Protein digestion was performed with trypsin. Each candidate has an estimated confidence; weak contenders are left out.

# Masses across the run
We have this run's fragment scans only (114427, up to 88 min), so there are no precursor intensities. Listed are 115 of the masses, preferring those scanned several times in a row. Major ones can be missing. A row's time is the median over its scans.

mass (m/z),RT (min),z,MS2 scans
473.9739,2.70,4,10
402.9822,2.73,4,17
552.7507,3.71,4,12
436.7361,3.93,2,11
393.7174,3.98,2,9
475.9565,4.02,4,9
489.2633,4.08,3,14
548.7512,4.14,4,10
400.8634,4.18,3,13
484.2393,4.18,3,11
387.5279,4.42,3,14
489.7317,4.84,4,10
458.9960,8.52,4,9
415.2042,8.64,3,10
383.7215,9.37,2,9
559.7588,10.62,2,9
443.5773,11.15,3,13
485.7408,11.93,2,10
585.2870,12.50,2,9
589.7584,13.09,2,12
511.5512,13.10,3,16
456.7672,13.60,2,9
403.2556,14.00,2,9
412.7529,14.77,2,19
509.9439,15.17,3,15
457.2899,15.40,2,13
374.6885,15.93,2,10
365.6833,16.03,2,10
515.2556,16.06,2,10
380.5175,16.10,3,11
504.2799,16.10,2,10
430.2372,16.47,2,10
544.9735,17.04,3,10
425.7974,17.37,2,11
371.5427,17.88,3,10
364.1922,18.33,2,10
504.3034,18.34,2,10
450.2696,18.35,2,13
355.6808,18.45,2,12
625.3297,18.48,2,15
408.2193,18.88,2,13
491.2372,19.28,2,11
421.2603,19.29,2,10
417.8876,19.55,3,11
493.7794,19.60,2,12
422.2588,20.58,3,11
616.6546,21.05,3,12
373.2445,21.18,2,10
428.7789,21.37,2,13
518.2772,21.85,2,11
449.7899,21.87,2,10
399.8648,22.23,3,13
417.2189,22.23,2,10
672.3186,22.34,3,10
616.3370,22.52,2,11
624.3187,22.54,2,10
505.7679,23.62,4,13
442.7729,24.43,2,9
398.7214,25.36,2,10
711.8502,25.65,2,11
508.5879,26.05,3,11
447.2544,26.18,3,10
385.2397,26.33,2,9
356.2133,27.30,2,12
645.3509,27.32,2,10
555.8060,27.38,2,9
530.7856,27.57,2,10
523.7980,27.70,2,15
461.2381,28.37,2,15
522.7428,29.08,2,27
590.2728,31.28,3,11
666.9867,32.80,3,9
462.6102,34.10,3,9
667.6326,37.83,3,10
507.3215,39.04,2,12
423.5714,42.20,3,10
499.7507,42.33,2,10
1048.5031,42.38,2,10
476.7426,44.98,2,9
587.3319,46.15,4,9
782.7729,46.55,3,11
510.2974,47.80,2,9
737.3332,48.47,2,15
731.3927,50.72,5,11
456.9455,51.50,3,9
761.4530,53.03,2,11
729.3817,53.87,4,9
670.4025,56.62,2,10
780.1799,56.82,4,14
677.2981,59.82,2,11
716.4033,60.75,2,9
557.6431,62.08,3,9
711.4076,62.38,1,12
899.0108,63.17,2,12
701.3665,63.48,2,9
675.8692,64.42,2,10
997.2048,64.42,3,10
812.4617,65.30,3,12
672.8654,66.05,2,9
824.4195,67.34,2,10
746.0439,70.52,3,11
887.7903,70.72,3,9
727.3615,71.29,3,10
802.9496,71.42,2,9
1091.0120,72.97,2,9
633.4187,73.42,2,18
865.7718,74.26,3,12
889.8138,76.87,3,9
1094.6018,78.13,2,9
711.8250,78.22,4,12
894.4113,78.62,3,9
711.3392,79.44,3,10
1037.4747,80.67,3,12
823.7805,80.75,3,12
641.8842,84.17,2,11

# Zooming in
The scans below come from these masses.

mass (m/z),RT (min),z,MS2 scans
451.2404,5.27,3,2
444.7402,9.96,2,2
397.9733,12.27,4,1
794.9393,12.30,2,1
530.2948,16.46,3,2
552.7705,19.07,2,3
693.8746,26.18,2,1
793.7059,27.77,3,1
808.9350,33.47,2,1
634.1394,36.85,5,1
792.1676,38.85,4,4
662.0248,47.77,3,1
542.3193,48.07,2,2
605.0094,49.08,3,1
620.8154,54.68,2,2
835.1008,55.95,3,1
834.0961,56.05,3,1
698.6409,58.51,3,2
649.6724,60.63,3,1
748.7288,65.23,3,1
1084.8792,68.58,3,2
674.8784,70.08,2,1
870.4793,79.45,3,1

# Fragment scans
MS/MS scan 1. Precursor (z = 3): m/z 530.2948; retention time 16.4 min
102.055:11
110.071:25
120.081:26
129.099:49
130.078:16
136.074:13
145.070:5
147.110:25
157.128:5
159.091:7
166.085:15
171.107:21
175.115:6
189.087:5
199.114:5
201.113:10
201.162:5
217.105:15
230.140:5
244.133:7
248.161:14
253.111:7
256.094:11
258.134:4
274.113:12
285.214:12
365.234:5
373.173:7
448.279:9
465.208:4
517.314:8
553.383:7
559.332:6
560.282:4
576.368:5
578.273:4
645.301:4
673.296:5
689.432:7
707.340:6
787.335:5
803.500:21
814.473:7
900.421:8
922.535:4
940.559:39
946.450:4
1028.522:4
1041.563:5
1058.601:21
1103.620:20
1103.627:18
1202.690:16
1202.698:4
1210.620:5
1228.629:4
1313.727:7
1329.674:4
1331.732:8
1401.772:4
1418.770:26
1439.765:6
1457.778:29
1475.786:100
Best hit: IGSEVYHNLKSLTK
ID confidence: 99%
Peak assignments:
102.055:11 (Imm-E)
110.071:25 (Imm-H)
120.081:26 (?)
129.099:49 (?)
130.078:16 (?)
136.074:13 (Imm-Y)
145.070:5 (?)
147.110:25 (?)
157.128:5 (?)
159.091:7 (?)
166.085:15 (?)
171.107:21 (?)
175.115:6 (?)
189.087:5 (?)
199.114:5 (?)
201.113:10 (?)
201.162:5 (?)
217.105:15 (?)
230.140:5 (?)
244.133:7 (?)
248.161:14 (y2+)
253.111:7 (?)
256.094:11 (?)
258.134:4 (?)
274.113:12 (?)
285.214:12 (?)
365.234:5 (?)
373.173:7 (int GSEV)
448.279:9 (y4+)
465.208:4 (?)
517.314:8 (?)
553.383:7 (?)
559.332:6 (?)
560.282:4 (?)
576.368:5 (y5+)
578.273:4 (?)
645.301:4 (?)
673.296:5 (?)
689.432:7 (?)
707.340:6 (?)
787.335:5 (?)
803.500:21 (y7+)
814.473:7 (?)
900.421:8 (b8+)
922.535:4 (?)
940.559:39 (y8+)
946.450:4 (?)
1028.522:4 (?)
1041.563:5 (?)
1058.601:21 (?)
1103.620:20 (y9+)
1103.627:18 (?)
1202.690:16 (y10+)
1202.698:4 (?)
1210.620:5 (b11-H2O+)
1228.629:4 (b11+)
1313.727:7 (y11-H2O+)
1329.674:4 (?)
1331.732:8 (y11+)
1401.772:4 (?)
1418.770:26 (y12+)
1439.765:6 (?)
1457.778:29 (y13-H2O+)
1475.786:100 (y13+)

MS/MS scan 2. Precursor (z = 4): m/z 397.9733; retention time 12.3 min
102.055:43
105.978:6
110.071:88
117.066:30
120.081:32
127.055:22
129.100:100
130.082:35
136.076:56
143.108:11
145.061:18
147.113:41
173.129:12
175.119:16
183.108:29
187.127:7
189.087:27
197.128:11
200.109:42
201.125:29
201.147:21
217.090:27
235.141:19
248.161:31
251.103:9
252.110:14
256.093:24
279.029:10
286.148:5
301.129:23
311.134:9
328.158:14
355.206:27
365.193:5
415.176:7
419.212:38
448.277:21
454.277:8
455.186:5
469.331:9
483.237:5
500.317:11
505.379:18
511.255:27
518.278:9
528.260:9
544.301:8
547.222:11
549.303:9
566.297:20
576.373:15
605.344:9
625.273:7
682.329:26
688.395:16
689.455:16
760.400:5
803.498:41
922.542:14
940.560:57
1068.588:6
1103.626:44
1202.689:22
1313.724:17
The same neutral mass as scan 1, at another charge, but 4 min earlier. Recurring here: that scan's y2+, y4+, y5+, y7+, y8+, y9+ and y10+.
Best hit: IGSEVYHNLKSLTK
ID confidence: 99%
Peak assignments:
102.055:43 (Imm-E)
105.978:6 (?)
110.071:88 (Imm-H)
117.066:30 (?)
120.081:32 (?)
127.055:22 (?)
129.100:100 (?)
130.082:35 (?)
136.076:56 (Imm-Y)
143.108:11 (?)
145.061:18 (?)
147.113:41 (y1+)
173.129:12 (?)
175.119:16 (?)
183.108:29 (?)
187.127:7 (?)
189.087:27 (?)
197.128:11 (?)
200.109:42 (?)
201.125:29 (?)
201.147:21 (?)
217.090:27 (?)
235.141:19 (?)
248.161:31 (y2+)
251.103:9 (?)
252.110:14 (?)
256.093:24 (?)
279.029:10 (?)
286.148:5 (?)
301.129:23 (?)
311.134:9 (?)
328.158:14 (?)
355.206:27 (?)
365.193:5 (int HNL)
415.176:7 (int YHN)
419.212:38 (?)
448.277:21 (y4+)
454.277:8 (?)
455.186:5 (?)
469.331:9 (?)
483.237:5 (?)
500.317:11 (?)
505.379:18 (?)
511.255:27 (?)
518.278:9 (?)
528.260:9 (int YHNL)
544.301:8 (?)
547.222:11 (?)
549.303:9 (?)
566.297:20 (?)
576.373:15 (y5+)
605.344:9 (?)
625.273:7 (?)
682.329:26 (?)
688.395:16 (?)
689.455:16 (y6+)
760.400:5 (?)
803.498:41 (y7+)
922.542:14 (y8-H2O+)
940.560:57 (y8+)
1068.588:6 (?)
1103.626:44 (y9+)
1202.689:22 (y10+)
1313.724:17 (y11-H2O+)

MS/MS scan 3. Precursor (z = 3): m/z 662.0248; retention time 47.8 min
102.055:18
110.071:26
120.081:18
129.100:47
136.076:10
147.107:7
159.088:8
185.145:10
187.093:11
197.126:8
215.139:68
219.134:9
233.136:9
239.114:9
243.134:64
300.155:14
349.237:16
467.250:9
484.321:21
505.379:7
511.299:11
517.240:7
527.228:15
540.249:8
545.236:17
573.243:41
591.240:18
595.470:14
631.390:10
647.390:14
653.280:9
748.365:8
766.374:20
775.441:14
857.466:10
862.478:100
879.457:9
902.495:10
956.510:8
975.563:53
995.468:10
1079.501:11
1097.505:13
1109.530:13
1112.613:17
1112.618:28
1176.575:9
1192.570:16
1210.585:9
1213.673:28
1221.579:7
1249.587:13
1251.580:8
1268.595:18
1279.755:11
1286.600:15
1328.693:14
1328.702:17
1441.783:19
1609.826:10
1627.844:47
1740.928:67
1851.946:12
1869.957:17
Best hit: IELGEIDTHISQYPLVR picked at isotope +1
ID confidence: 99%
Peak assignments:
102.055:18 (Imm-E)
110.071:26 (Imm-H)
120.081:18 (?)
129.100:47 (?)
136.076:10 (Imm-Y)
147.107:7 (?)
159.088:8 (?)
185.145:10 (?)
187.093:11 (?)
197.126:8 (?)
215.139:68 (a2+)
219.134:9 (?)
233.136:9 (?)
239.114:9 (int TH)
243.134:64 (b2+)
300.155:14 (int ELG)
349.237:16 (?)
467.250:9 (?)
484.321:21 (y4+)
505.379:7 (?)
511.299:11 (?)
517.240:7 (?)
527.228:15 (?)
540.249:8 (?)
545.236:17 (?)
573.243:41 (?)
591.240:18 (?)
595.470:14 (?)
631.390:10 (?)
647.390:14 (y5+)
653.280:9 (?)
748.365:8 (?)
766.374:20 (?)
775.441:14 (y6+)
857.466:10 (?)
862.478:100 (y7+)
879.457:9 (?)
902.495:10 (?)
956.510:8 (?)
975.563:53 (y8+)
995.468:10 (?)
1079.501:11 (?)
1097.505:13 (?)
1109.530:13 (?)
1112.613:17 (?)
1112.618:28 (y9+)
1176.575:9 (?)
1192.570:16 (?)
1210.585:9 (?)
1213.673:28 (y10+)
1221.579:7 (?)
1249.587:13 (?)
1251.580:8 (?)
1268.595:18 (?)
1279.755:11 (?)
1286.600:15 (?)
1328.693:14 (y11+)
1328.702:17 (?)
1441.783:19 (y12+)
1609.826:10 (y14-H2O+)
1627.844:47 (y14+)
1740.928:67 (y15+)
1851.946:12 (y16-H2O+)
1869.957:17 (y16+)

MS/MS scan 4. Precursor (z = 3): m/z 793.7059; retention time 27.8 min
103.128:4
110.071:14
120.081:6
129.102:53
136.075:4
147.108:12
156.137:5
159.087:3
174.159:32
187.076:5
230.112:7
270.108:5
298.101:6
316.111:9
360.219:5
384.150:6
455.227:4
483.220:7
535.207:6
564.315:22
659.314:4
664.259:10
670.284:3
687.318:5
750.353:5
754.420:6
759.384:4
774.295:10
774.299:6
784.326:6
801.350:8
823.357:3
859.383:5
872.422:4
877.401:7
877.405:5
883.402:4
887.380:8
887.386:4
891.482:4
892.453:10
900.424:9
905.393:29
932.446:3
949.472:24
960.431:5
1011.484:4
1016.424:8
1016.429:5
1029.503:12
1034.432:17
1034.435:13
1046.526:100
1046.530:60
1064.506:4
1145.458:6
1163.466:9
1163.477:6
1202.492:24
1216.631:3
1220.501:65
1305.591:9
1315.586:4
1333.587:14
Best hit: EMHHEQLEEGLPGDNVGFNVK
ID confidence: 99%
Peak assignments:
103.128:4 (?)
110.071:14 (Imm-H)
120.081:6 (Imm-F)
129.102:53 (y1-H2O+)
136.075:4 (?)
147.108:12 (?)
156.137:5 (?)
159.087:3 (?)
174.159:32 (?)
187.076:5 (?)
230.112:7 (?)
270.108:5 (int PGD)
298.101:6 (int EEG-H2O)
316.111:9 (int EEG)
360.219:5 (?)
384.150:6 (int PGDN)
455.227:4 (?)
483.220:7 (int PGDNV)
535.207:6 (b4+)
564.315:22 (y5+)
659.314:4 (?)
664.259:10 (?)
670.284:3 (?)
687.318:5 (?)
750.353:5 (?)
754.420:6 (?)
759.384:4 (?)
774.295:10 (?)
774.299:6 (b6-H2O+)
784.326:6 (?)
801.350:8 (?)
823.357:3 (?)
859.383:5 (?)
872.422:4 (?)
877.401:7 (a7+)
877.405:5 (?)
883.402:4 (?)
887.380:8 (b7-H2O+)
887.386:4 (?)
891.482:4 (?)
892.453:10 (y8+)
900.424:9 (?)
905.393:29 (b7+)
932.446:3 (y9-NH3+)
949.472:24 (y9+)
960.431:5 (?)
1011.484:4 (?)
1016.424:8 (b8-H2O+)
1016.429:5 (?)
1029.503:12 (y10-NH3+)
1034.432:17 (?)
1034.435:13 (b8+)
1046.526:100 (y10+)
1046.530:60 (?)
1064.506:4 (?)
1145.458:6 (b9-H2O+)
1163.466:9 (?)
1163.477:6 (b9+)
1202.492:24 (b10-H2O+)
1216.631:3 (y12+)
1220.501:65 (b10+)
1305.591:9 (a11+)
1315.586:4 (?)
1333.587:14 (b11+)

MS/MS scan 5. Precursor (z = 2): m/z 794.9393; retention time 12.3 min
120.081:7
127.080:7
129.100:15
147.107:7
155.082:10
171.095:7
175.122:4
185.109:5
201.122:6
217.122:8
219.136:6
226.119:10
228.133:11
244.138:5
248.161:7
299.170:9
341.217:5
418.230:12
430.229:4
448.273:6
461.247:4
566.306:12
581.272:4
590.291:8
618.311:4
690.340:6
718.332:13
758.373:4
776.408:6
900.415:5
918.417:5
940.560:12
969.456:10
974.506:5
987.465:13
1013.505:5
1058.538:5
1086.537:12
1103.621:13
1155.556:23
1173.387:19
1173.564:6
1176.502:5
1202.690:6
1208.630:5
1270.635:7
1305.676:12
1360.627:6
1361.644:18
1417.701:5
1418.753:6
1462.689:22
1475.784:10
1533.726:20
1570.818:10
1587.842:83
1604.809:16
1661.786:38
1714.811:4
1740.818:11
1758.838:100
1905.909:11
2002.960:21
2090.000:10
The same neutral mass as scan 2, in a different charge state and at about the same time. Shared peaks include that scan's y2+, y4+, y8+, y9+ and y10+.
Best hit: IGSEVYHNLKSLTK
ID confidence: 90%
Peak assignments:
120.081:7 (?)
127.080:7 (?)
129.100:15 (?)
147.107:7 (?)
155.082:10 (?)
171.095:7 (?)
175.122:4 (?)
185.109:5 (?)
201.122:6 (?)
217.122:8 (?)
219.136:6 (?)
226.119:10 (?)
228.133:11 (?)
244.138:5 (?)
248.161:7 (y2+)
299.170:9 (?)
341.217:5 (?)
418.230:12 (?)
430.229:4 (?)
448.273:6 (y4+)
461.247:4 (?)
566.306:12 (?)
581.272:4 (?)
590.291:8 (?)
618.311:4 (?)
690.340:6 (?)
718.332:13 (?)
758.373:4 (?)
776.408:6 (?)
900.415:5 (b8+)
918.417:5 (?)
940.560:12 (y8+)
969.456:10 (?)
974.506:5 (?)
987.465:13 (?)
1013.505:5 (b9+)
1058.538:5 (?)
1086.537:12 (?)
1103.621:13 (y9+)
1155.556:23 (?)
1173.387:19 (?)
1173.564:6 (?)
1176.502:5 (?)
1202.690:6 (y10+)
1208.630:5 (?)
1270.635:7 (?)
1305.676:12 (?)
1360.627:6 (?)
1361.644:18 (?)
1417.701:5 (?)
1418.753:6 (y12+)
1462.689:22 (?)
1475.784:10 (y13+)
1533.726:20 (?)
1570.818:10 (?)
1587.842:83 (?)
1604.809:16 (?)
1661.786:38 (?)
1714.811:4 (?)
1740.818:11 (?)
1758.838:100 (?)
1905.909:11 (?)
2002.960:21 (?)
2090.000:10 (?)

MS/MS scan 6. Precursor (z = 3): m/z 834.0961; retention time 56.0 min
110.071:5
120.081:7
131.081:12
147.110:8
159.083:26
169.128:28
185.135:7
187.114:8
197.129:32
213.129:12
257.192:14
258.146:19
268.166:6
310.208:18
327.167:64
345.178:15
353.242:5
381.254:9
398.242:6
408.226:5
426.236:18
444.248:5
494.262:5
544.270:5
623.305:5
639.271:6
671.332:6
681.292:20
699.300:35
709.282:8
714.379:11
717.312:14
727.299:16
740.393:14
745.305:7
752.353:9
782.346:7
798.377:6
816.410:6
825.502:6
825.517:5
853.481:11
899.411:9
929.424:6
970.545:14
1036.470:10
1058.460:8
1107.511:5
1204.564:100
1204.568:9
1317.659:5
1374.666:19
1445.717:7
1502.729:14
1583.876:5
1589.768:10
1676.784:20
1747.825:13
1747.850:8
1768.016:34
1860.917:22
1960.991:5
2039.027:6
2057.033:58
Best hit: SAVSVPVIASSGAGIPAHFEEAFEK
ID confidence: 99%
Peak assignments:
110.071:5 (Imm-H)
120.081:7 (Imm-F)
131.081:12 (a2+)
147.110:8 (y1+)
159.083:26 (?)
169.128:28 (?)
185.135:7 (?)
187.114:8 (?)
197.129:32 (int VP)
213.129:12 (?)
257.192:14 (?)
258.146:19 (b3+)
268.166:6 (int GIP)
310.208:18 (?)
327.167:64 (b4-H2O+)
345.178:15 (b4+)
353.242:5 (?)
381.254:9 (?)
398.242:6 (?)
408.226:5 (?)
426.236:18 (b5-H2O+)
444.248:5 (b5+)
494.262:5 (y4+)
544.270:5 (?)
623.305:5 (y5+)
639.271:6 (?)
671.332:6 (?)
681.292:20 (?)
699.300:35 (?)
709.282:8 (?)
714.379:11 (?)
717.312:14 (?)
727.299:16 (?)
740.393:14 (?)
745.305:7 (?)
752.353:9 (y6+)
782.346:7 (?)
798.377:6 (?)
816.410:6 (?)
825.502:6 (?)
825.517:5 (?)
853.481:11 (?)
899.411:9 (y7+)
929.424:6 (?)
970.545:14 (?)
1036.470:10 (y8+)
1058.460:8 (?)
1107.511:5 (y9+)
1204.564:100 (y10+)
1204.568:9 (?)
1317.659:5 (y11+)
1374.666:19 (y12+)
1445.717:7 (y13+)
1502.729:14 (y14+)
1583.876:5 (b18-H2O+)
1589.768:10 (y15+)
1676.784:20 (y16+)
1747.825:13 (y17+)
1747.850:8 (?)
1768.016:34 (?)
1860.917:22 (y18+)
1960.991:5 (?)
2039.027:6 (y20-H2O+)
2057.033:58 (y20+)

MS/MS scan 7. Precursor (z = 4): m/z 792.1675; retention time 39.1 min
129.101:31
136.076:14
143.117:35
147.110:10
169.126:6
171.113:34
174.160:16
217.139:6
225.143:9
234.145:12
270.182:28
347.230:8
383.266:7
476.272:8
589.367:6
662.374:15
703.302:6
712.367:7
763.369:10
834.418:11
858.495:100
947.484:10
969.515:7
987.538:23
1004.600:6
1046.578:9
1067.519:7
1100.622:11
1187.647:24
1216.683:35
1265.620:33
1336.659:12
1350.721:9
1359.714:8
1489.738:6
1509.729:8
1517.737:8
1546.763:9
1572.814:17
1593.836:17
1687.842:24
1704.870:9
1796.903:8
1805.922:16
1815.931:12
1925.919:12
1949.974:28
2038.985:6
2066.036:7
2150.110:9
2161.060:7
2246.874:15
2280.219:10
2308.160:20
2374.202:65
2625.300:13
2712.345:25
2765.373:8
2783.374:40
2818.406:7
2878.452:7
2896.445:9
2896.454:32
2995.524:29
Best hit: AVVLASHLGRPN(deam)GSPNDKYSLEPVSVELSK picked at isotope +1
ID confidence: 75%
Next best: AVVLASHLGRPNGSPN(deam)DKYSLEPVSVELSK picked at isotope +1 (10%)
Peak assignments for the first candidate:
129.101:31 (y1-H2O+)
136.076:14 (Imm-Y)
143.117:35 (a2+)
147.110:10 (?)
169.126:6 (?)
171.113:34 (b2+)
174.160:16 (?)
217.139:6 (?)
225.143:9 (?)
234.145:12 (y2+)
270.182:28 (b3+)
347.230:8 (y3+)
383.266:7 (b4+)
476.272:8 (y4+)
589.367:6 (?)
662.374:15 (y6+)
703.302:6 (?)
712.367:7 (?)
763.369:10 (?)
834.418:11 (?)
858.495:100 (y8+)
947.484:10 (?)
969.515:7 (?)
987.538:23 (y9+)
1004.600:6 (b10+)
1046.578:9 (?)
1067.519:7 (?)
1100.622:11 (y10+)
1187.647:24 (y11+)
1216.683:35 (b12+)
1265.620:33 (?)
1336.659:12 (?)
1350.721:9 (y12+)
1359.714:8 (?)
1489.738:6 (?)
1509.729:8 (?)
1517.737:8 (?)
1546.763:9 (?)
1572.814:17 (?)
1593.836:17 (y14+)
1687.842:24 (?)
1704.870:9 (?)
1796.903:8 (?)
1805.922:16 (?)
1815.931:12 (?)
1925.919:12 (?)
1949.974:28 (?)
2038.985:6 (?)
2066.036:7 (?)
2150.110:9 (?)
2161.060:7 (y20+)
2246.874:15 (?)
2280.219:10 (?)
2308.160:20 (?)
2374.202:65 (y22+)
2625.300:13 (?)
2712.345:25 (?)
2765.373:8 (y26-NH3+)
2783.374:40 (?)
2818.406:7 (?)
2878.452:7 (y27-NH3+)
2896.445:9 (?)
2896.454:32 (?)
2995.524:29 (?)

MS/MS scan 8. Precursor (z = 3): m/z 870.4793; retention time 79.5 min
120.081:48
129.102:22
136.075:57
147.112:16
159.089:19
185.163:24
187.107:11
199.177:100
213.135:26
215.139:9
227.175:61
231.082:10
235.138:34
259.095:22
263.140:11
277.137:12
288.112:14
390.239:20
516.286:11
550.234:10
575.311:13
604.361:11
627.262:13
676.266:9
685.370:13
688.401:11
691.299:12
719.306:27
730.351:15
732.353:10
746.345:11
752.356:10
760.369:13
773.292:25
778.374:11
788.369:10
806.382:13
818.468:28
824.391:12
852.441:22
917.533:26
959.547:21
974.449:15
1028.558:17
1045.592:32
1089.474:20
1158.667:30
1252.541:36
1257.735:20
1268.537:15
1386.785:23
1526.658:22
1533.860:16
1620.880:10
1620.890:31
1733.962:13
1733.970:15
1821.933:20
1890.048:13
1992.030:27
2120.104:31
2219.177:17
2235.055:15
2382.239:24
Best hit: IIYVDDGVLSFEVLQVVDDKTLK picked at isotope +1
ID confidence: 99%
Peak assignments:
120.081:48 (Imm-F)
129.102:22 (y1-H2O+)
136.075:57 (Imm-Y)
147.112:16 (y1+)
159.089:19 (?)
185.163:24 (?)
187.107:11 (?)
199.177:100 (a2+)
213.135:26 (?)
215.139:9 (int TL)
227.175:61 (b2+)
231.082:10 (?)
235.138:34 (?)
259.095:22 (?)
263.140:11 (int YV)
277.137:12 (?)
288.112:14 (?)
390.239:20 (b3+)
516.286:11 (?)
550.234:10 (?)
575.311:13 (?)
604.361:11 (y5+)
627.262:13 (?)
676.266:9 (?)
685.370:13 (y12-NH3++)
688.401:11 (?)
691.299:12 (?)
719.306:27 (?)
730.351:15 (?)
732.353:10 (?)
746.345:11 (?)
752.356:10 (?)
760.369:13 (?)
773.292:25 (?)
778.374:11 (?)
788.369:10 (?)
806.382:13 (?)
818.468:28 (y7+)
824.391:12 (?)
852.441:22 (?)
917.533:26 (y8+)
959.547:21 (?)
974.449:15 (?)
1028.558:17 (y9-NH3+)
1045.592:32 (y9+)
1089.474:20 (?)
1158.667:30 (y10+)
1252.541:36 (?)
1257.735:20 (y11+)
1268.537:15 (?)
1386.785:23 (y12+)
1526.658:22 (?)
1533.860:16 (y13+)
1620.880:10 (y14+)
1620.890:31 (?)
1733.962:13 (?)
1733.970:15 (y15+)
1821.933:20 (?)
1890.048:13 (b17+)
1992.030:27 (?)
2120.104:31 (b19+)
2219.177:17 (y20+)
2235.055:15 (?)
2382.239:24 (y21+)

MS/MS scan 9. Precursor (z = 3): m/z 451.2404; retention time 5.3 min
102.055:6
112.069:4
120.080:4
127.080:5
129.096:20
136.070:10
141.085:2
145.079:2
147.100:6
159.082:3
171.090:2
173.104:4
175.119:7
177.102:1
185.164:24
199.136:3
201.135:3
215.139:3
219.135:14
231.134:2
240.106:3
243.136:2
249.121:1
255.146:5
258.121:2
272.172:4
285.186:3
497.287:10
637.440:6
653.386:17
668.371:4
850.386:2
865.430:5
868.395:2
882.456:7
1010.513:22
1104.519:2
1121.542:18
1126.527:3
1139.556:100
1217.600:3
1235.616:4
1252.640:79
Best hit: VLEQNDRPQPR
ID confidence: 99%
Peak assignments:
102.055:6 (Imm-E)
112.069:4 (?)
120.080:4 (?)
127.080:5 (?)
129.096:20 (?)
136.070:10 (?)
141.085:2 (?)
145.079:2 (?)
147.100:6 (?)
159.082:3 (?)
171.090:2 (?)
173.104:4 (?)
175.119:7 (y1+)
177.102:1 (?)
185.164:24 (a2+)
199.136:3 (?)
201.135:3 (?)
215.139:3 (int LE-CO)
219.135:14 (?)
231.134:2 (?)
240.106:3 (?)
243.136:2 (int LE)
249.121:1 (?)
255.146:5 (y2-NH3+)
258.121:2 (?)
272.172:4 (y2+)
285.186:3 (?)
497.287:10 (y4+)
637.440:6 (?)
653.386:17 (y5+)
668.371:4 (?)
850.386:2 (?)
865.430:5 (y7-NH3+)
868.395:2 (?)
882.456:7 (y7+)
1010.513:22 (y8+)
1104.519:2 (?)
1121.542:18 (y9-H2O+)
1126.527:3 (?)
1139.556:100 (y9+)
1217.600:3 (?)
1235.616:4 (y10-NH3+)
1252.640:79 (y10+)

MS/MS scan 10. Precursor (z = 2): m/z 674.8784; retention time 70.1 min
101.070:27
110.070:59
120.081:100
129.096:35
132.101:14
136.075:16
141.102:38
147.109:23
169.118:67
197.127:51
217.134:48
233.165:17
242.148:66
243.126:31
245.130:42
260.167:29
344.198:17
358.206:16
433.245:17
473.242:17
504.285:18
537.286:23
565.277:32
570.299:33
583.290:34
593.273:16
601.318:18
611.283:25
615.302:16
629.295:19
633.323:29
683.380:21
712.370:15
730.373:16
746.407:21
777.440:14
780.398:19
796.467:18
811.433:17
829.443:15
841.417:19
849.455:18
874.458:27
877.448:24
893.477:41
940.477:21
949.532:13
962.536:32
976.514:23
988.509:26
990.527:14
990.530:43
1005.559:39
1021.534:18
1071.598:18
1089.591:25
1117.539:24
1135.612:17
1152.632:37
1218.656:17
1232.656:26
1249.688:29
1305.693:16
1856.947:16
Best hit: VPFLDKEFLQL
ID confidence: 99%
Peak assignments:
101.070:27 (Imm-Q)
110.070:59 (?)
120.081:100 (Imm-F)
129.096:35 (?)
132.101:14 (y1+)
136.075:16 (?)
141.102:38 (?)
147.109:23 (?)
169.118:67 (?)
197.127:51 (b2+)
217.134:48 (?)
233.165:17 (?)
242.148:66 (y2-H2O+)
243.126:31 (?)
245.130:42 (?)
260.167:29 (?)
344.198:17 (b3+)
358.206:16 (?)
433.245:17 (?)
473.242:17 (?)
504.285:18 (?)
537.286:23 (?)
565.277:32 (?)
570.299:33 (?)
583.290:34 (?)
593.273:16 (?)
601.318:18 (?)
611.283:25 (?)
615.302:16 (?)
629.295:19 (?)
633.323:29 (?)
683.380:21 (b6-NH3+)
712.370:15 (?)
730.373:16 (int PFLDKE)
746.407:21 (?)
777.440:14 (y6+)
780.398:19 (?)
796.467:18 (?)
811.433:17 (b7-H2O+)
829.443:15 (b7+)
841.417:19 (?)
849.455:18 (?)
874.458:27 (y7-H2O+)
877.448:24 (?)
893.477:41 (?)
940.477:21 (?)
949.532:13 (?)
962.536:32 (?)
976.514:23 (b8+)
988.509:26 (?)
990.527:14 (?)
990.530:43 (?)
1005.559:39 (y8+)
1021.534:18 (?)
1071.598:18 (b9-H2O+)
1089.591:25 (b9+)
1117.539:24 (?)
1135.612:17 (y9-NH3+)
1152.632:37 (y9+)
1218.656:17 (?)
1232.656:26 (y10-NH3+)
1249.688:29 (y10+)
1305.693:16 (?)
1856.947:16 (?)

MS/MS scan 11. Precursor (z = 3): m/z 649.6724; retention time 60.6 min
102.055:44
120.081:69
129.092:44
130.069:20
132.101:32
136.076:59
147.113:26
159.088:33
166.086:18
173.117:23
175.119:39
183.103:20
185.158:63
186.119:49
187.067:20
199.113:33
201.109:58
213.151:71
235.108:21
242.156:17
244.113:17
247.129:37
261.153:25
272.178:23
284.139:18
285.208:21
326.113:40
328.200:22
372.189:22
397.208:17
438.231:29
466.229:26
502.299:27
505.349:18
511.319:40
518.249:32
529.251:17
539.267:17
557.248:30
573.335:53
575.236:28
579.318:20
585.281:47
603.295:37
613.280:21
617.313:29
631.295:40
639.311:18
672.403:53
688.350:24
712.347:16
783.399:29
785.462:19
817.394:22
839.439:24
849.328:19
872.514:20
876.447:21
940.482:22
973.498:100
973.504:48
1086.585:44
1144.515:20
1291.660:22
Best hit: EPSGIIGEYESLVAIQNK
ID confidence: 90%
Peak assignments:
102.055:44 (a1+)
120.081:69 (?)
129.092:44 (?)
130.069:20 (?)
132.101:32 (?)
136.076:59 (Imm-Y)
147.113:26 (y1+)
159.088:33 (?)
166.086:18 (?)
173.117:23 (?)
175.119:39 (?)
183.103:20 (?)
185.158:63 (?)
186.119:49 (?)
187.067:20 (?)
199.113:33 (?)
201.109:58 (?)
213.151:71 (?)
235.108:21 (?)
242.156:17 (?)
244.113:17 (?)
247.129:37 (?)
261.153:25 (y2+)
272.178:23 (?)
284.139:18 (?)
285.208:21 (?)
326.113:40 (?)
328.200:22 (?)
372.189:22 (y3-NH3+)
397.208:17 (?)
438.231:29 (?)
466.229:26 (b5-H2O+)
502.299:27 (y4+)
505.349:18 (?)
511.319:40 (?)
518.249:32 (?)
529.251:17 (?)
539.267:17 (?)
557.248:30 (?)
573.335:53 (y5+)
575.236:28 (?)
579.318:20 (b6-H2O+)
585.281:47 (?)
603.295:37 (?)
613.280:21 (?)
617.313:29 (?)
631.295:40 (?)
639.311:18 (?)
672.403:53 (y6+)
688.350:24 (?)
712.347:16 (?)
783.399:29 (?)
785.462:19 (?)
817.394:22 (?)
839.439:24 (?)
849.328:19 (?)
872.514:20 (y8+)
876.447:21 (?)
940.482:22 (?)
973.498:100 (?)
973.504:48 (?)
1086.585:44 (?)
1144.515:20 (b11-H2O+)
1291.660:22 (?)

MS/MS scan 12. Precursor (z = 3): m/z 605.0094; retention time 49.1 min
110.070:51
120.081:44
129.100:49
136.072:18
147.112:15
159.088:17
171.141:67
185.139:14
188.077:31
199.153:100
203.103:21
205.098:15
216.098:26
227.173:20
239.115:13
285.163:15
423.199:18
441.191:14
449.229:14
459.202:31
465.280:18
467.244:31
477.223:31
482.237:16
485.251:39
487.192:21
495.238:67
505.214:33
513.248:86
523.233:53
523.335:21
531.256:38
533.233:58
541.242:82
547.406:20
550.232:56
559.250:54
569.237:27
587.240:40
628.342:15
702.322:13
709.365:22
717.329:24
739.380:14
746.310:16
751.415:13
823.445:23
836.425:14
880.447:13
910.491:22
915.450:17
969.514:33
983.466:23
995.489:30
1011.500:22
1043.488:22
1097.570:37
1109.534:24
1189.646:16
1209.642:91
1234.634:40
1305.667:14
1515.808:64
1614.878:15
Best hit: VVVPIAHQFINLSGYR
ID confidence: 99%
Peak assignments:
110.070:51 (Imm-H)
120.081:44 (Imm-F)
129.100:49 (?)
136.072:18 (?)
147.112:15 (?)
159.088:17 (?)
171.141:67 (?)
185.139:14 (?)
188.077:31 (?)
199.153:100 (?)
203.103:21 (?)
205.098:15 (?)
216.098:26 (?)
227.173:20 (?)
239.115:13 (?)
285.163:15 (?)
423.199:18 (?)
441.191:14 (?)
449.229:14 (?)
459.202:31 (?)
465.280:18 (?)
467.244:31 (?)
477.223:31 (?)
482.237:16 (y4+)
485.251:39 (?)
487.192:21 (?)
495.238:67 (?)
505.214:33 (?)
513.248:86 (?)
523.233:53 (?)
523.335:21 (?)
531.256:38 (?)
533.233:58 (?)
541.242:82 (?)
547.406:20 (?)
550.232:56 (?)
559.250:54 (?)
569.237:27 (?)
587.240:40 (?)
628.342:15 (?)
702.322:13 (?)
709.365:22 (y6+)
717.329:24 (?)
739.380:14 (?)
746.310:16 (?)
751.415:13 (?)
823.445:23 (?)
836.425:14 (?)
880.447:13 (?)
910.491:22 (?)
915.450:17 (?)
969.514:33 (y8+)
983.466:23 (?)
995.489:30 (?)
1011.500:22 (?)
1043.488:22 (?)
1097.570:37 (y9+)
1109.534:24 (?)
1189.646:16 (?)
1209.642:91 (?)
1234.634:40 (y10+)
1305.667:14 (y11+)
1515.808:64 (y13+)
1614.878:15 (y14+)

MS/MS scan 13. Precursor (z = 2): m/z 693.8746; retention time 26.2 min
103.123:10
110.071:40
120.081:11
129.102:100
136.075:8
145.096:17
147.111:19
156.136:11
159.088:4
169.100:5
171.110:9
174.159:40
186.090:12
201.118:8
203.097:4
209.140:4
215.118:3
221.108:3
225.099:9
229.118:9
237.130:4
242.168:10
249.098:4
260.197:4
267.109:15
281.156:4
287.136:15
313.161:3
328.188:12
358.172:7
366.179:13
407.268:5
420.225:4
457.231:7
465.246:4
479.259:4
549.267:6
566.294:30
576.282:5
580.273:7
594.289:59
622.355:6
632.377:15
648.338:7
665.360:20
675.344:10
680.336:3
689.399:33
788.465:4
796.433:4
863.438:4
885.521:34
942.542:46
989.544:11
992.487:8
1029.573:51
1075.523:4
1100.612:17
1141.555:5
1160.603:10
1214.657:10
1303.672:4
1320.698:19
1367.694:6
Best hit: TANASGPVGPQFLK
ID confidence: 99%
Peak assignments:
103.123:10 (?)
110.071:40 (?)
120.081:11 (Imm-F)
129.102:100 (y1-H2O+)
136.075:8 (?)
145.096:17 (a2+)
147.111:19 (y1+)
156.136:11 (?)
159.088:4 (?)
169.100:5 (?)
171.110:9 (?)
174.159:40 (?)
186.090:12 (?)
201.118:8 (?)
203.097:4 (?)
209.140:4 (?)
215.118:3 (?)
221.108:3 (?)
225.099:9 (?)
229.118:9 (?)
237.130:4 (?)
242.168:10 (?)
249.098:4 (?)
260.197:4 (y2+)
267.109:15 (?)
281.156:4 (?)
287.136:15 (b3+)
313.161:3 (?)
328.188:12 (?)
358.172:7 (b4+)
366.179:13 (?)
407.268:5 (y3+)
420.225:4 (?)
457.231:7 (?)
465.246:4 (?)
479.259:4 (int PVGPQ)
549.267:6 (?)
566.294:30 (?)
576.282:5 (?)
580.273:7 (?)
594.289:59 (?)
622.355:6 (?)
632.377:15 (y5+)
648.338:7 (?)
665.360:20 (?)
675.344:10 (?)
680.336:3 (b8-H2O+)
689.399:33 (y6+)
788.465:4 (y7+)
796.433:4 (?)
863.438:4 (?)
885.521:34 (y8+)
942.542:46 (y9+)
989.544:11 (?)
992.487:8 (?)
1029.573:51 (y10+)
1075.523:4 (?)
1100.612:17 (y11+)
1141.555:5 (?)
1160.603:10 (?)
1214.657:10 (y12+)
1303.672:4 (?)
1320.698:19 (?)
1367.694:6 (?)

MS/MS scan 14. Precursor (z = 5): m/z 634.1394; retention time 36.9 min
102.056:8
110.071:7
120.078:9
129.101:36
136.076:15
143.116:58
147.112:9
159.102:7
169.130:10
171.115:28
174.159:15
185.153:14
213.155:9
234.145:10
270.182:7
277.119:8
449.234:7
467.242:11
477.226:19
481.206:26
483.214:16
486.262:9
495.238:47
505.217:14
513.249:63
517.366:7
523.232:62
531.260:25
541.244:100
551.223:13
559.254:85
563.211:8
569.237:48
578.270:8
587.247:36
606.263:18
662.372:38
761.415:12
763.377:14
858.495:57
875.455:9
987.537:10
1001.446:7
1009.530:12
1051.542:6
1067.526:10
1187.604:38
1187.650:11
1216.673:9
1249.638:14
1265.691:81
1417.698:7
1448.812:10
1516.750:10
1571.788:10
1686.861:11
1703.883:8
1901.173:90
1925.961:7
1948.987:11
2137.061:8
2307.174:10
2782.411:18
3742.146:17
Best hit: AVVLASHLGRPN(deam)GSPNDKYSLEPVSVELSK picked at isotope +2
ID confidence: 85%
Next best: none of these (15%)
Peak assignments:
102.056:8 (Imm-E)
110.071:7 (Imm-H)
120.078:9 (?)
129.101:36 (y1-H2O+)
136.076:15 (Imm-Y)
143.116:58 (a2+)
147.112:9 (y1+)
159.102:7 (?)
169.130:10 (?)
171.115:28 (b2+)
174.159:15 (?)
185.153:14 (?)
213.155:9 (?)
234.145:10 (y2+)
270.182:7 (b3+)
277.119:8 (?)
449.234:7 (?)
467.242:11 (?)
477.226:19 (?)
481.206:26 (?)
483.214:16 (?)
486.262:9 (?)
495.238:47 (?)
505.217:14 (?)
513.249:63 (?)
517.366:7 (?)
523.232:62 (?)
531.260:25 (?)
541.244:100 (?)
551.223:13 (?)
559.254:85 (?)
563.211:8 (?)
569.237:48 (?)
578.270:8 (?)
587.247:36 (?)
606.263:18 (?)
662.372:38 (y6+)
761.415:12 (?)
763.377:14 (?)
858.495:57 (y8+)
875.455:9 (y24+++)
987.537:10 (y9+)
1001.446:7 (?)
1009.530:12 (?)
1051.542:6 (?)
1067.526:10 (?)
1187.604:38 (y22++)
1187.650:11 (y11+)
1216.673:9 (b12+)
1249.638:14 (?)
1265.691:81 (?)
1417.698:7 (?)
1448.812:10 (?)
1516.750:10 (?)
1571.788:10 (?)
1686.861:11 (b17+)
1703.883:8 (?)
1901.173:90 (?)
1925.961:7 (?)
1948.987:11 (y18+)
2137.061:8 (?)
2307.174:10 (b22+)
2782.411:18 (y26+)
3742.146:17 (?)

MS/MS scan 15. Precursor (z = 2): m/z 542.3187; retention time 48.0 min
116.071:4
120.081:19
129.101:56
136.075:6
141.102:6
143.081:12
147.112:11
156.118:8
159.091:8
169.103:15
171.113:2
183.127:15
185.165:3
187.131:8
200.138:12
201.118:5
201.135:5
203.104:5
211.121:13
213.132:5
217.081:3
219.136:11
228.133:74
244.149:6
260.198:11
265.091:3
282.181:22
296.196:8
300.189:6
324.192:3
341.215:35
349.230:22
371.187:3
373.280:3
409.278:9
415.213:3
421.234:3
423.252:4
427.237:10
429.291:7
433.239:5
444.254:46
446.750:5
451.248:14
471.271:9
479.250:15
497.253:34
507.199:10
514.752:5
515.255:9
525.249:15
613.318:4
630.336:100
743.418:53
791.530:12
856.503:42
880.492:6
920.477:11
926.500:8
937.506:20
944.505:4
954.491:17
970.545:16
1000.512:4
Best hit: INLIWPATR
ID confidence: 99%
Peak assignments:
116.071:4 (?)
120.081:19 (?)
129.101:56 (?)
136.075:6 (?)
141.102:6 (?)
143.081:12 (?)
147.112:11 (?)
156.118:8 (?)
159.091:8 (Imm-W)
169.103:15 (?)
171.113:2 (?)
183.127:15 (?)
185.165:3 (?)
187.131:8 (?)
200.138:12 (a2+)
201.118:5 (?)
201.135:5 (?)
203.104:5 (?)
211.121:13 (?)
213.132:5 (?)
217.081:3 (?)
219.136:11 (?)
228.133:74 (b2+)
244.149:6 (?)
260.198:11 (?)
265.091:3 (?)
282.181:22 (?)
296.196:8 (?)
300.189:6 (?)
324.192:3 (b3-NH3+)
341.215:35 (b3+)
349.230:22 (?)
371.187:3 (?)
373.280:3 (?)
409.278:9 (?)
415.213:3 (?)
421.234:3 (?)
423.252:4 (?)
427.237:10 (?)
429.291:7 (?)
433.239:5 (?)
444.254:46 (y4+)
446.750:5 (?)
451.248:14 (?)
471.271:9 (?)
479.250:15 (?)
497.253:34 (?)
507.199:10 (?)
514.752:5 (?)
515.255:9 (?)
525.249:15 (?)
613.318:4 (?)
630.336:100 (y5+)
743.418:53 (y6+)
791.530:12 (?)
856.503:42 (y7+)
880.492:6 (?)
920.477:11 (?)
926.500:8 (?)
937.506:20 (?)
944.505:4 (?)
954.491:17 (?)
970.545:16 (y8+)
1000.512:4 (?)

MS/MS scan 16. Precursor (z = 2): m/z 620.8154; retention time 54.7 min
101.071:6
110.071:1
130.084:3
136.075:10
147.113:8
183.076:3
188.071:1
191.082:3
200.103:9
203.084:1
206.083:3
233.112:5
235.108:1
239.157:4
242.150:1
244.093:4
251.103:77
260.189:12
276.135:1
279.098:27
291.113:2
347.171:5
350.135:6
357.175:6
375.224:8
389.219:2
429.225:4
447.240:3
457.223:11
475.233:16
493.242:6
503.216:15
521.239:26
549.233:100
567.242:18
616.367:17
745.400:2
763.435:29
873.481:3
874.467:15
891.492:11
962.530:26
Best hit: DYAQFLQDLK
ID confidence: 99%
Peak assignments:
101.071:6 (Imm-Q)
110.071:1 (?)
130.084:3 (y1-NH3+)
136.075:10 (Imm-Y)
147.113:8 (y1+)
183.076:3 (?)
188.071:1 (?)
191.082:3 (?)
200.103:9 (int AQ)
203.084:1 (?)
206.083:3 (?)
233.112:5 (?)
235.108:1 (int YA)
239.157:4 (?)
242.150:1 (int LQ)
244.093:4 (int QD)
251.103:77 (a2+)
260.189:12 (?)
276.135:1 (int QF)
279.098:27 (b2+)
291.113:2 (?)
347.171:5 (int AQF)
350.135:6 (b3+)
357.175:6 (int LQD)
375.224:8 (y3+)
389.219:2 (int QFL)
429.225:4 (?)
447.240:3 (?)
457.223:11 (?)
475.233:16 (?)
493.242:6 (?)
503.216:15 (?)
521.239:26 (?)
549.233:100 (?)
567.242:18 (?)
616.367:17 (y5+)
745.400:2 (?)
763.435:29 (y6+)
873.481:3 (y7-H2O+)
874.467:15 (y7-NH3+)
891.492:11 (y7+)
962.530:26 (y8+)

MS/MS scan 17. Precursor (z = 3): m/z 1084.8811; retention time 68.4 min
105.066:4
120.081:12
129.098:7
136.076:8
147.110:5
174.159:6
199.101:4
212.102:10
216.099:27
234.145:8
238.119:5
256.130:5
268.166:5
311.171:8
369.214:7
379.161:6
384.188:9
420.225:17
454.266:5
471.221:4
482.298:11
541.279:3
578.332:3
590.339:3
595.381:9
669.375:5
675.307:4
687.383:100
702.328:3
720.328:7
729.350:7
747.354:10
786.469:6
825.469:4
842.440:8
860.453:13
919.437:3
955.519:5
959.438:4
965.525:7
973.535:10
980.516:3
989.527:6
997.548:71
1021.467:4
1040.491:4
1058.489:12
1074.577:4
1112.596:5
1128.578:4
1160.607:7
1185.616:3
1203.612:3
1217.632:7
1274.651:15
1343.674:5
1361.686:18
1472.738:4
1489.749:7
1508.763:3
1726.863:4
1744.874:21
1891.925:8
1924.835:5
Best hit: SQYPGTLIITEGTFPSAQSGGYPNVPGIWSK
ID confidence: 99%
Peak assignments:
105.066:4 (?)
120.081:12 (Imm-F)
129.098:7 (?)
136.076:8 (Imm-Y)
147.110:5 (?)
174.159:6 (?)
199.101:4 (?)
212.102:10 (int PN)
216.099:27 (b2+)
234.145:8 (y2+)
238.119:5 (int PGT-H2O)
256.130:5 (int PGT)
268.166:5 (int PGI)
311.171:8 (int PNV)
369.214:7 (int PGTL)
379.161:6 (b3+)
384.188:9 (int PSAQ)
420.225:17 (y3+)
454.266:5 (?)
471.221:4 (int PSAQS)
482.298:11 (int PGTLI)
541.279:3 (int PGIWS)
578.332:3 (int PNVPGI)
590.339:3 (y5+)
595.381:9 (int PGTLII)
669.375:5 (y6-H2O+)
675.307:4 (?)
687.383:100 (y6+)
702.328:3 (?)
720.328:7 (?)
729.350:7 (b7-H2O+)
747.354:10 (?)
786.469:6 (?)
825.469:4 (?)
842.440:8 (b8-H2O+)
860.453:13 (b8+)
919.437:3 (?)
955.519:5 (b9-H2O+)
959.438:4 (?)
965.525:7 (?)
973.535:10 (b9+)
980.516:3 (y9-NH3+)
989.527:6 (?)
997.548:71 (y9+)
1021.467:4 (?)
1040.491:4 (?)
1058.489:12 (?)
1074.577:4 (b10+)
1112.596:5 (?)
1128.578:4 (?)
1160.607:7 (y10+)
1185.616:3 (b11-H2O+)
1203.612:3 (b11+)
1217.632:7 (y11+)
1274.651:15 (y12+)
1343.674:5 (b13-H2O+)
1361.686:18 (b13+)
1472.738:4 (y14-NH3+)
1489.749:7 (y14+)
1508.763:3 (b14+)
1726.863:4 (y17-H2O+)
1744.874:21 (y17+)
1891.925:8 (b18+)
1924.835:5 (?)

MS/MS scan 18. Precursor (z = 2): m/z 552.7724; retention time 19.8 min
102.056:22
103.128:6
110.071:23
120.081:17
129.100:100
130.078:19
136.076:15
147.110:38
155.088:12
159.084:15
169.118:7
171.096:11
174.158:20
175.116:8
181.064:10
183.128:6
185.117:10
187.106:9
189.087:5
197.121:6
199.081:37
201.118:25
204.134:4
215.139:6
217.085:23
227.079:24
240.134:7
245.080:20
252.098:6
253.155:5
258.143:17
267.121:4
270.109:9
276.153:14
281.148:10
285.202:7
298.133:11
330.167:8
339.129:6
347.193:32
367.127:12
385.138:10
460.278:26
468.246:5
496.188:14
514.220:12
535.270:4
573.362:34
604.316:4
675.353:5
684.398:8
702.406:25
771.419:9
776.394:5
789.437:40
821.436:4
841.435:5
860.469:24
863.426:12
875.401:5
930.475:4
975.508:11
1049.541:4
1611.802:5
Best hit: EDASELLAEK
ID confidence: 99%
Peak assignments:
102.056:22 (a1+)
103.128:6 (?)
110.071:23 (?)
120.081:17 (?)
129.100:100 (?)
130.078:19 (?)
136.076:15 (?)
147.110:38 (y1+)
155.088:12 (?)
159.084:15 (?)
169.118:7 (?)
171.096:11 (?)
174.158:20 (?)
175.116:8 (?)
181.064:10 (?)
183.128:6 (?)
185.117:10 (?)
187.106:9 (?)
189.087:5 (?)
197.121:6 (?)
199.081:37 (?)
201.118:25 (?)
204.134:4 (?)
215.139:6 (?)
217.085:23 (a2+)
227.079:24 (?)
240.134:7 (?)
245.080:20 (b2+)
252.098:6 (?)
253.155:5 (?)
258.143:17 (y2-H2O+)
267.121:4 (?)
270.109:9 (?)
276.153:14 (y2+)
281.148:10 (?)
285.202:7 (?)
298.133:11 (?)
330.167:8 (y3-NH3+)
339.129:6 (?)
347.193:32 (y3+)
367.127:12 (?)
385.138:10 (b4-H2O+)
460.278:26 (y4+)
468.246:5 (?)
496.188:14 (?)
514.220:12 (?)
535.270:4 (?)
573.362:34 (y5+)
604.316:4 (?)
675.353:5 (?)
684.398:8 (y6-H2O+)
702.406:25 (y6+)
771.419:9 (y7-H2O+)
776.394:5 (?)
789.437:40 (y7+)
821.436:4 (?)
841.435:5 (?)
860.469:24 (y8+)
863.426:12 (?)
875.401:5 (?)
930.475:4 (?)
975.508:11 (y9+)
1049.541:4 (?)
1611.802:5 (?)

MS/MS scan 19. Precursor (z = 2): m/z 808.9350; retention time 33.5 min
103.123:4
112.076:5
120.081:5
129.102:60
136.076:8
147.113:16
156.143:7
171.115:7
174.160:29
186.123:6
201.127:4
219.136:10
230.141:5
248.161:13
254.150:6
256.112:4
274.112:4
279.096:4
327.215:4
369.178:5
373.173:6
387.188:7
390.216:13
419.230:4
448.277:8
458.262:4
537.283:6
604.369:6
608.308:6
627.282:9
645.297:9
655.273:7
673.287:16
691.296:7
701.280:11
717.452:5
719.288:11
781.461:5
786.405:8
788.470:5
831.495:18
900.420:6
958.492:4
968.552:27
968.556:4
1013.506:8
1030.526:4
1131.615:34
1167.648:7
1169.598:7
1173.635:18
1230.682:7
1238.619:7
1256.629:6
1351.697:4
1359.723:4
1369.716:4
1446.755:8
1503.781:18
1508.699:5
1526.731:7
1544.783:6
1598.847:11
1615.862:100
Relative to scan 2, the neutral mass is about 27.99 Da heavier. Recurring here: scan 2's y1+, y2+ and y4+. Moved by the same mass: scan 2's y5+ to 604.369, y6+ to 717.452, y7+ to 831.495, y8+ to 968.552, y9+ to 1131.615.
Best hit: IGSEVYHNLK(fo)SLTK
ID confidence: 90%
Peak assignments:
103.123:4 (?)
112.076:5 (?)
120.081:5 (?)
129.102:60 (y1-H2O+)
136.076:8 (Imm-Y)
147.113:16 (y1+)
156.143:7 (?)
171.115:7 (b2+)
174.160:29 (?)
186.123:6 (?)
201.127:4 (?)
219.136:10 (?)
230.141:5 (?)
248.161:13 (y2+)
254.150:6 (?)
256.112:4 (?)
274.112:4 (?)
279.096:4 (?)
327.215:4 (?)
369.178:5 (b4-H2O+)
373.173:6 (int GSEV)
387.188:7 (b4+)
390.216:13 (?)
419.230:4 (?)
448.277:8 (y4+)
458.262:4 (int K(fo)SLT)
537.283:6 (?)
604.369:6 (y5+)
608.308:6 (?)
627.282:9 (?)
645.297:9 (?)
655.273:7 (?)
673.287:16 (?)
691.296:7 (?)
701.280:11 (?)
717.452:5 (y6+)
719.288:11 (?)
781.461:5 (?)
786.405:8 (?)
788.470:5 (?)
831.495:18 (y7+)
900.420:6 (b8+)
958.492:4 (?)
968.552:27 (y8+)
968.556:4 (?)
1013.506:8 (b9+)
1030.526:4 (?)
1131.615:34 (y9+)
1167.648:7 (?)
1169.598:7 (b10+)
1173.635:18 (?)
1230.682:7 (y10+)
1238.619:7 (b11-H2O+)
1256.629:6 (b11+)
1351.697:4 (b12-H2O+)
1359.723:4 (y11+)
1369.716:4 (b12+)
1446.755:8 (y12+)
1503.781:18 (y13+)
1508.699:5 (?)
1526.731:7 (?)
1544.783:6 (?)
1598.847:11 (?)
1615.862:100 (?)

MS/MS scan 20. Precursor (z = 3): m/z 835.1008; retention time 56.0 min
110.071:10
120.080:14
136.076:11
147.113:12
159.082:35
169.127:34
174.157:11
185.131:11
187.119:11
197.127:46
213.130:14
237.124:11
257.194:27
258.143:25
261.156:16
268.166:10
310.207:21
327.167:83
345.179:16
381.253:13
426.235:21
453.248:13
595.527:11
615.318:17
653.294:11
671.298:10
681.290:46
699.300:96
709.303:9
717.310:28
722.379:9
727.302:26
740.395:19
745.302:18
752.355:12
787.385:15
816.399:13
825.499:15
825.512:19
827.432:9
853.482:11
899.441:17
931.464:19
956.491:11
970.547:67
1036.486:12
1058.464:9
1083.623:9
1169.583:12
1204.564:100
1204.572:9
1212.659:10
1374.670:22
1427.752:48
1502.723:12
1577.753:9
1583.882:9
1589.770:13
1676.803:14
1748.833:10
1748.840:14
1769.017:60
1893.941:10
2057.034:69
Best hit: SAVSVPVIASSGAGIPAHFEEAFEK picked at isotope +3
ID confidence: 90%
Peak assignments:
110.071:10 (Imm-H)
120.080:14 (Imm-F)
136.076:11 (?)
147.113:12 (y1+)
159.082:35 (?)
169.127:34 (?)
174.157:11 (?)
185.131:11 (?)
187.119:11 (?)
197.127:46 (?)
213.130:14 (?)
237.124:11 (?)
257.194:27 (?)
258.143:25 (b3+)
261.156:16 (?)
268.166:10 (int GIP)
310.207:21 (?)
327.167:83 (b4-H2O+)
345.179:16 (b4+)
381.253:13 (int PVIA)
426.235:21 (b5-H2O+)
453.248:13 (?)
595.527:11 (?)
615.318:17 (?)
653.294:11 (?)
671.298:10 (?)
681.290:46 (?)
699.300:96 (?)
709.303:9 (?)
717.310:28 (?)
722.379:9 (?)
727.302:26 (?)
740.395:19 (?)
745.302:18 (?)
752.355:12 (y6+)
787.385:15 (?)
816.399:13 (?)
825.499:15 (?)
825.512:19 (?)
827.432:9 (?)
853.482:11 (?)
899.441:17 (?)
931.464:19 (?)
956.491:11 (?)
970.547:67 (?)
1036.486:12 (y8+)
1058.464:9 (?)
1083.623:9 (?)
1169.583:12 (?)
1204.564:100 (y10+)
1204.572:9 (?)
1212.659:10 (?)
1374.670:22 (y12+)
1427.752:48 (?)
1502.723:12 (y14+)
1577.753:9 (?)
1583.882:9 (b18-H2O+)
1589.770:13 (y15+)
1676.803:14 (y16+)
1748.833:10 (?)
1748.840:14 (?)
1769.017:60 (?)
1893.941:10 (?)
2057.034:69 (y20+)

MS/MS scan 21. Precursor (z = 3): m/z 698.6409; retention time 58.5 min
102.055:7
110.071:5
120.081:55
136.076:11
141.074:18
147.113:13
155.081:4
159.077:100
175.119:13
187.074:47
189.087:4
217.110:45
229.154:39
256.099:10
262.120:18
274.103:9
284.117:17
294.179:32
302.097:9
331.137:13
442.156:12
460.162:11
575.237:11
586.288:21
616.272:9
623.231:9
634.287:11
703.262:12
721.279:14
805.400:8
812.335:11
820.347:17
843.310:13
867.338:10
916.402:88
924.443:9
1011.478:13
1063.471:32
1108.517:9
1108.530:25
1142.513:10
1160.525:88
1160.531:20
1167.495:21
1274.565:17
Best hit: DADGTFNVNPFSQDYEFK
ID confidence: 99%
Peak assignments:
102.055:7 (Imm-E)
110.071:5 (?)
120.081:55 (Imm-F)
136.076:11 (Imm-Y)
141.074:18 (?)
147.113:13 (y1+)
155.081:4 (?)
159.077:100 (a2+)
175.119:13 (?)
187.074:47 (b2+)
189.087:4 (?)
217.110:45 (?)
229.154:39 (?)
256.099:10 (?)
262.120:18 (int FN)
274.103:9 (a3+)
284.117:17 (?)
294.179:32 (y2+)
302.097:9 (b3+)
331.137:13 (?)
442.156:12 (b5-H2O+)
460.162:11 (b5+)
575.237:11 (?)
586.288:21 (y4+)
616.272:9 (?)
623.231:9 (?)
634.287:11 (?)
703.262:12 (b7-H2O+)
721.279:14 (b7+)
805.400:8 (?)
812.335:11 (?)
820.347:17 (b8+)
843.310:13 (?)
867.338:10 (?)
916.402:88 (y7+)
924.443:9 (?)
1011.478:13 (?)
1063.471:32 (y8+)
1108.517:9 (?)
1108.530:25 (?)
1142.513:10 (y9-H2O+)
1160.525:88 (y9+)
1160.531:20 (?)
1167.495:21 (?)
1274.565:17 (y10+)

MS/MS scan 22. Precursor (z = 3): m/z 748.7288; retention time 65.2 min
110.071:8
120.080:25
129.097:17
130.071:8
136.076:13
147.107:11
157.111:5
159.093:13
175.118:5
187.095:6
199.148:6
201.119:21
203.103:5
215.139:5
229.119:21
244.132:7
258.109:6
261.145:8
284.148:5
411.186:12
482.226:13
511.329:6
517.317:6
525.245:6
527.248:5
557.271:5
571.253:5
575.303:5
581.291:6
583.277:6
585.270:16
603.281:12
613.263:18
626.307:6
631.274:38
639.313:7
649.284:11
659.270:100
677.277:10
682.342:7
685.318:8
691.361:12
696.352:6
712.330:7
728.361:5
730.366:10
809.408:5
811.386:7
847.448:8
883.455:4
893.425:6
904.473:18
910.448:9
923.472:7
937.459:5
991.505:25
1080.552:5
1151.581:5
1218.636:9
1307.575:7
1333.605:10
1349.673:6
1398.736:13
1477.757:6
Best hit: DLVGPEAEVIGAVSGGVDSTVAAK picked at isotope +3
ID confidence: 90%
Peak assignments:
110.071:8 (?)
120.080:25 (?)
129.097:17 (?)
130.071:8 (?)
136.076:13 (?)
147.107:11 (?)
157.111:5 (?)
159.093:13 (?)
175.118:5 (?)
187.095:6 (?)
199.148:6 (?)
201.119:21 (a2+)
203.103:5 (?)
215.139:5 (?)
229.119:21 (b2+)
244.132:7 (?)
258.109:6 (?)
261.145:8 (?)
284.148:5 (?)
411.186:12 (?)
482.226:13 (?)
511.329:6 (?)
517.317:6 (?)
525.245:6 (?)
527.248:5 (?)
557.271:5 (?)
571.253:5 (?)
575.303:5 (?)
581.291:6 (?)
583.277:6 (?)
585.270:16 (?)
603.281:12 (?)
613.263:18 (?)
626.307:6 (?)
631.274:38 (?)
639.313:7 (?)
649.284:11 (?)
659.270:100 (?)
677.277:10 (?)
682.342:7 (b7+)
685.318:8 (?)
691.361:12 (y7+)
696.352:6 (?)
712.330:7 (?)
728.361:5 (?)
730.366:10 (?)
809.408:5 (?)
811.386:7 (b8+)
847.448:8 (y9+)
883.455:4 (?)
893.425:6 (?)
904.473:18 (y10+)
910.448:9 (b9+)
923.472:7 (?)
937.459:5 (?)
991.505:25 (y11+)
1080.552:5 (b11+)
1151.581:5 (b12+)
1218.636:9 (y14+)
1307.575:7 (?)
1333.605:10 (?)
1349.673:6 (?)
1398.736:13 (?)
1477.757:6 (?)

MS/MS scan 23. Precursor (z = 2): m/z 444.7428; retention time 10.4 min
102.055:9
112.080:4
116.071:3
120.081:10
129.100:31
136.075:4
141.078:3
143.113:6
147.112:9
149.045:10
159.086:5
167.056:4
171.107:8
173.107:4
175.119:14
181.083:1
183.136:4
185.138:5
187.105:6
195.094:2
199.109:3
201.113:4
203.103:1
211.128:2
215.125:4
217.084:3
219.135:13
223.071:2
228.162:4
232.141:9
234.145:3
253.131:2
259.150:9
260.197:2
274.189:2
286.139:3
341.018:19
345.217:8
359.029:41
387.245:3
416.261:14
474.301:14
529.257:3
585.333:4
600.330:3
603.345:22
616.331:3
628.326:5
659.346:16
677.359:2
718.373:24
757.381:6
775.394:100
Best hit: IGDESLVR
ID confidence: 99%
Peak assignments:
102.055:9 (Imm-E)
112.080:4 (?)
116.071:3 (?)
120.081:10 (?)
129.100:31 (?)
136.075:4 (?)
141.078:3 (?)
143.113:6 (?)
147.112:9 (?)
149.045:10 (?)
159.086:5 (?)
167.056:4 (?)
171.107:8 (?)
173.107:4 (?)
175.119:14 (y1+)
181.083:1 (?)
183.136:4 (?)
185.138:5 (?)
187.105:6 (?)
195.094:2 (?)
199.109:3 (?)
201.113:4 (?)
203.103:1 (?)
211.128:2 (?)
215.125:4 (?)
217.084:3 (?)
219.135:13 (?)
223.071:2 (?)
228.162:4 (?)
232.141:9 (?)
234.145:3 (?)
253.131:2 (?)
259.150:9 (?)
260.197:2 (?)
274.189:2 (y2+)
286.139:3 (b3+)
341.018:19 (?)
345.217:8 (?)
359.029:41 (?)
387.245:3 (?)
416.261:14 (?)
474.301:14 (y4+)
529.257:3 (?)
585.333:4 (y5-H2O+)
600.330:3 (?)
603.345:22 (y5+)
616.331:3 (?)
628.326:5 (?)
659.346:16 (?)
677.359:2 (?)
718.373:24 (y6+)
757.381:6 (y7-H2O+)
775.394:100 (y7+)

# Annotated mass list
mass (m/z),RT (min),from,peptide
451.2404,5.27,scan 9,VLEQNDRPQPR
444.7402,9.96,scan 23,IGDESLVR
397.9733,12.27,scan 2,IGSEVYHNLKSLTK
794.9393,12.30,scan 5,IGSEVYHNLKSLTK
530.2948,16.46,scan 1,IGSEVYHNLKSLTK
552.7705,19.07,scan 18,EDASELLAEK
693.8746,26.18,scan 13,TANASGPVGPQFLK
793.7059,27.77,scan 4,EMHHEQLEEGLPGDNVGFNVK
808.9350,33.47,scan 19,IGSEVYHNLK(fo)SLTK
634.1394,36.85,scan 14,AVVLASHLGRPN(deam)GSPNDKYSLEPVSVELSK picked at isotope +2
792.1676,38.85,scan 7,AVVLASHLGRPN(deam)GSPNDKYSLEPVSVELSK picked at isotope +1 (uncertain)
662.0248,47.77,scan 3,IELGEIDTHISQYPLVR picked at isotope +1
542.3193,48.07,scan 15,INLIWPATR
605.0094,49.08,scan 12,VVVPIAHQFINLSGYR
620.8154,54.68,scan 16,DYAQFLQDLK
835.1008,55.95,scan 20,SAVSVPVIASSGAGIPAHFEEAFEK picked at isotope +3
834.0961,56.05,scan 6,SAVSVPVIASSGAGIPAHFEEAFEK
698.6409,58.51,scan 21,DADGTFNVNPFSQDYEFK
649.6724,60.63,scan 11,EPSGIIGEYESLVAIQNK
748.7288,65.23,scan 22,DLVGPEAEVIGAVSGGVDSTVAAK picked at isotope +3
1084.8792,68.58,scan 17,SQYPGTLIITEGTFPSAQSGGYPNVPGIWSK
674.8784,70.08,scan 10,VPFLDKEFLQL
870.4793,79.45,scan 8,IIYVDDGVLSFEVLQVVDDKTLK picked at isotope +1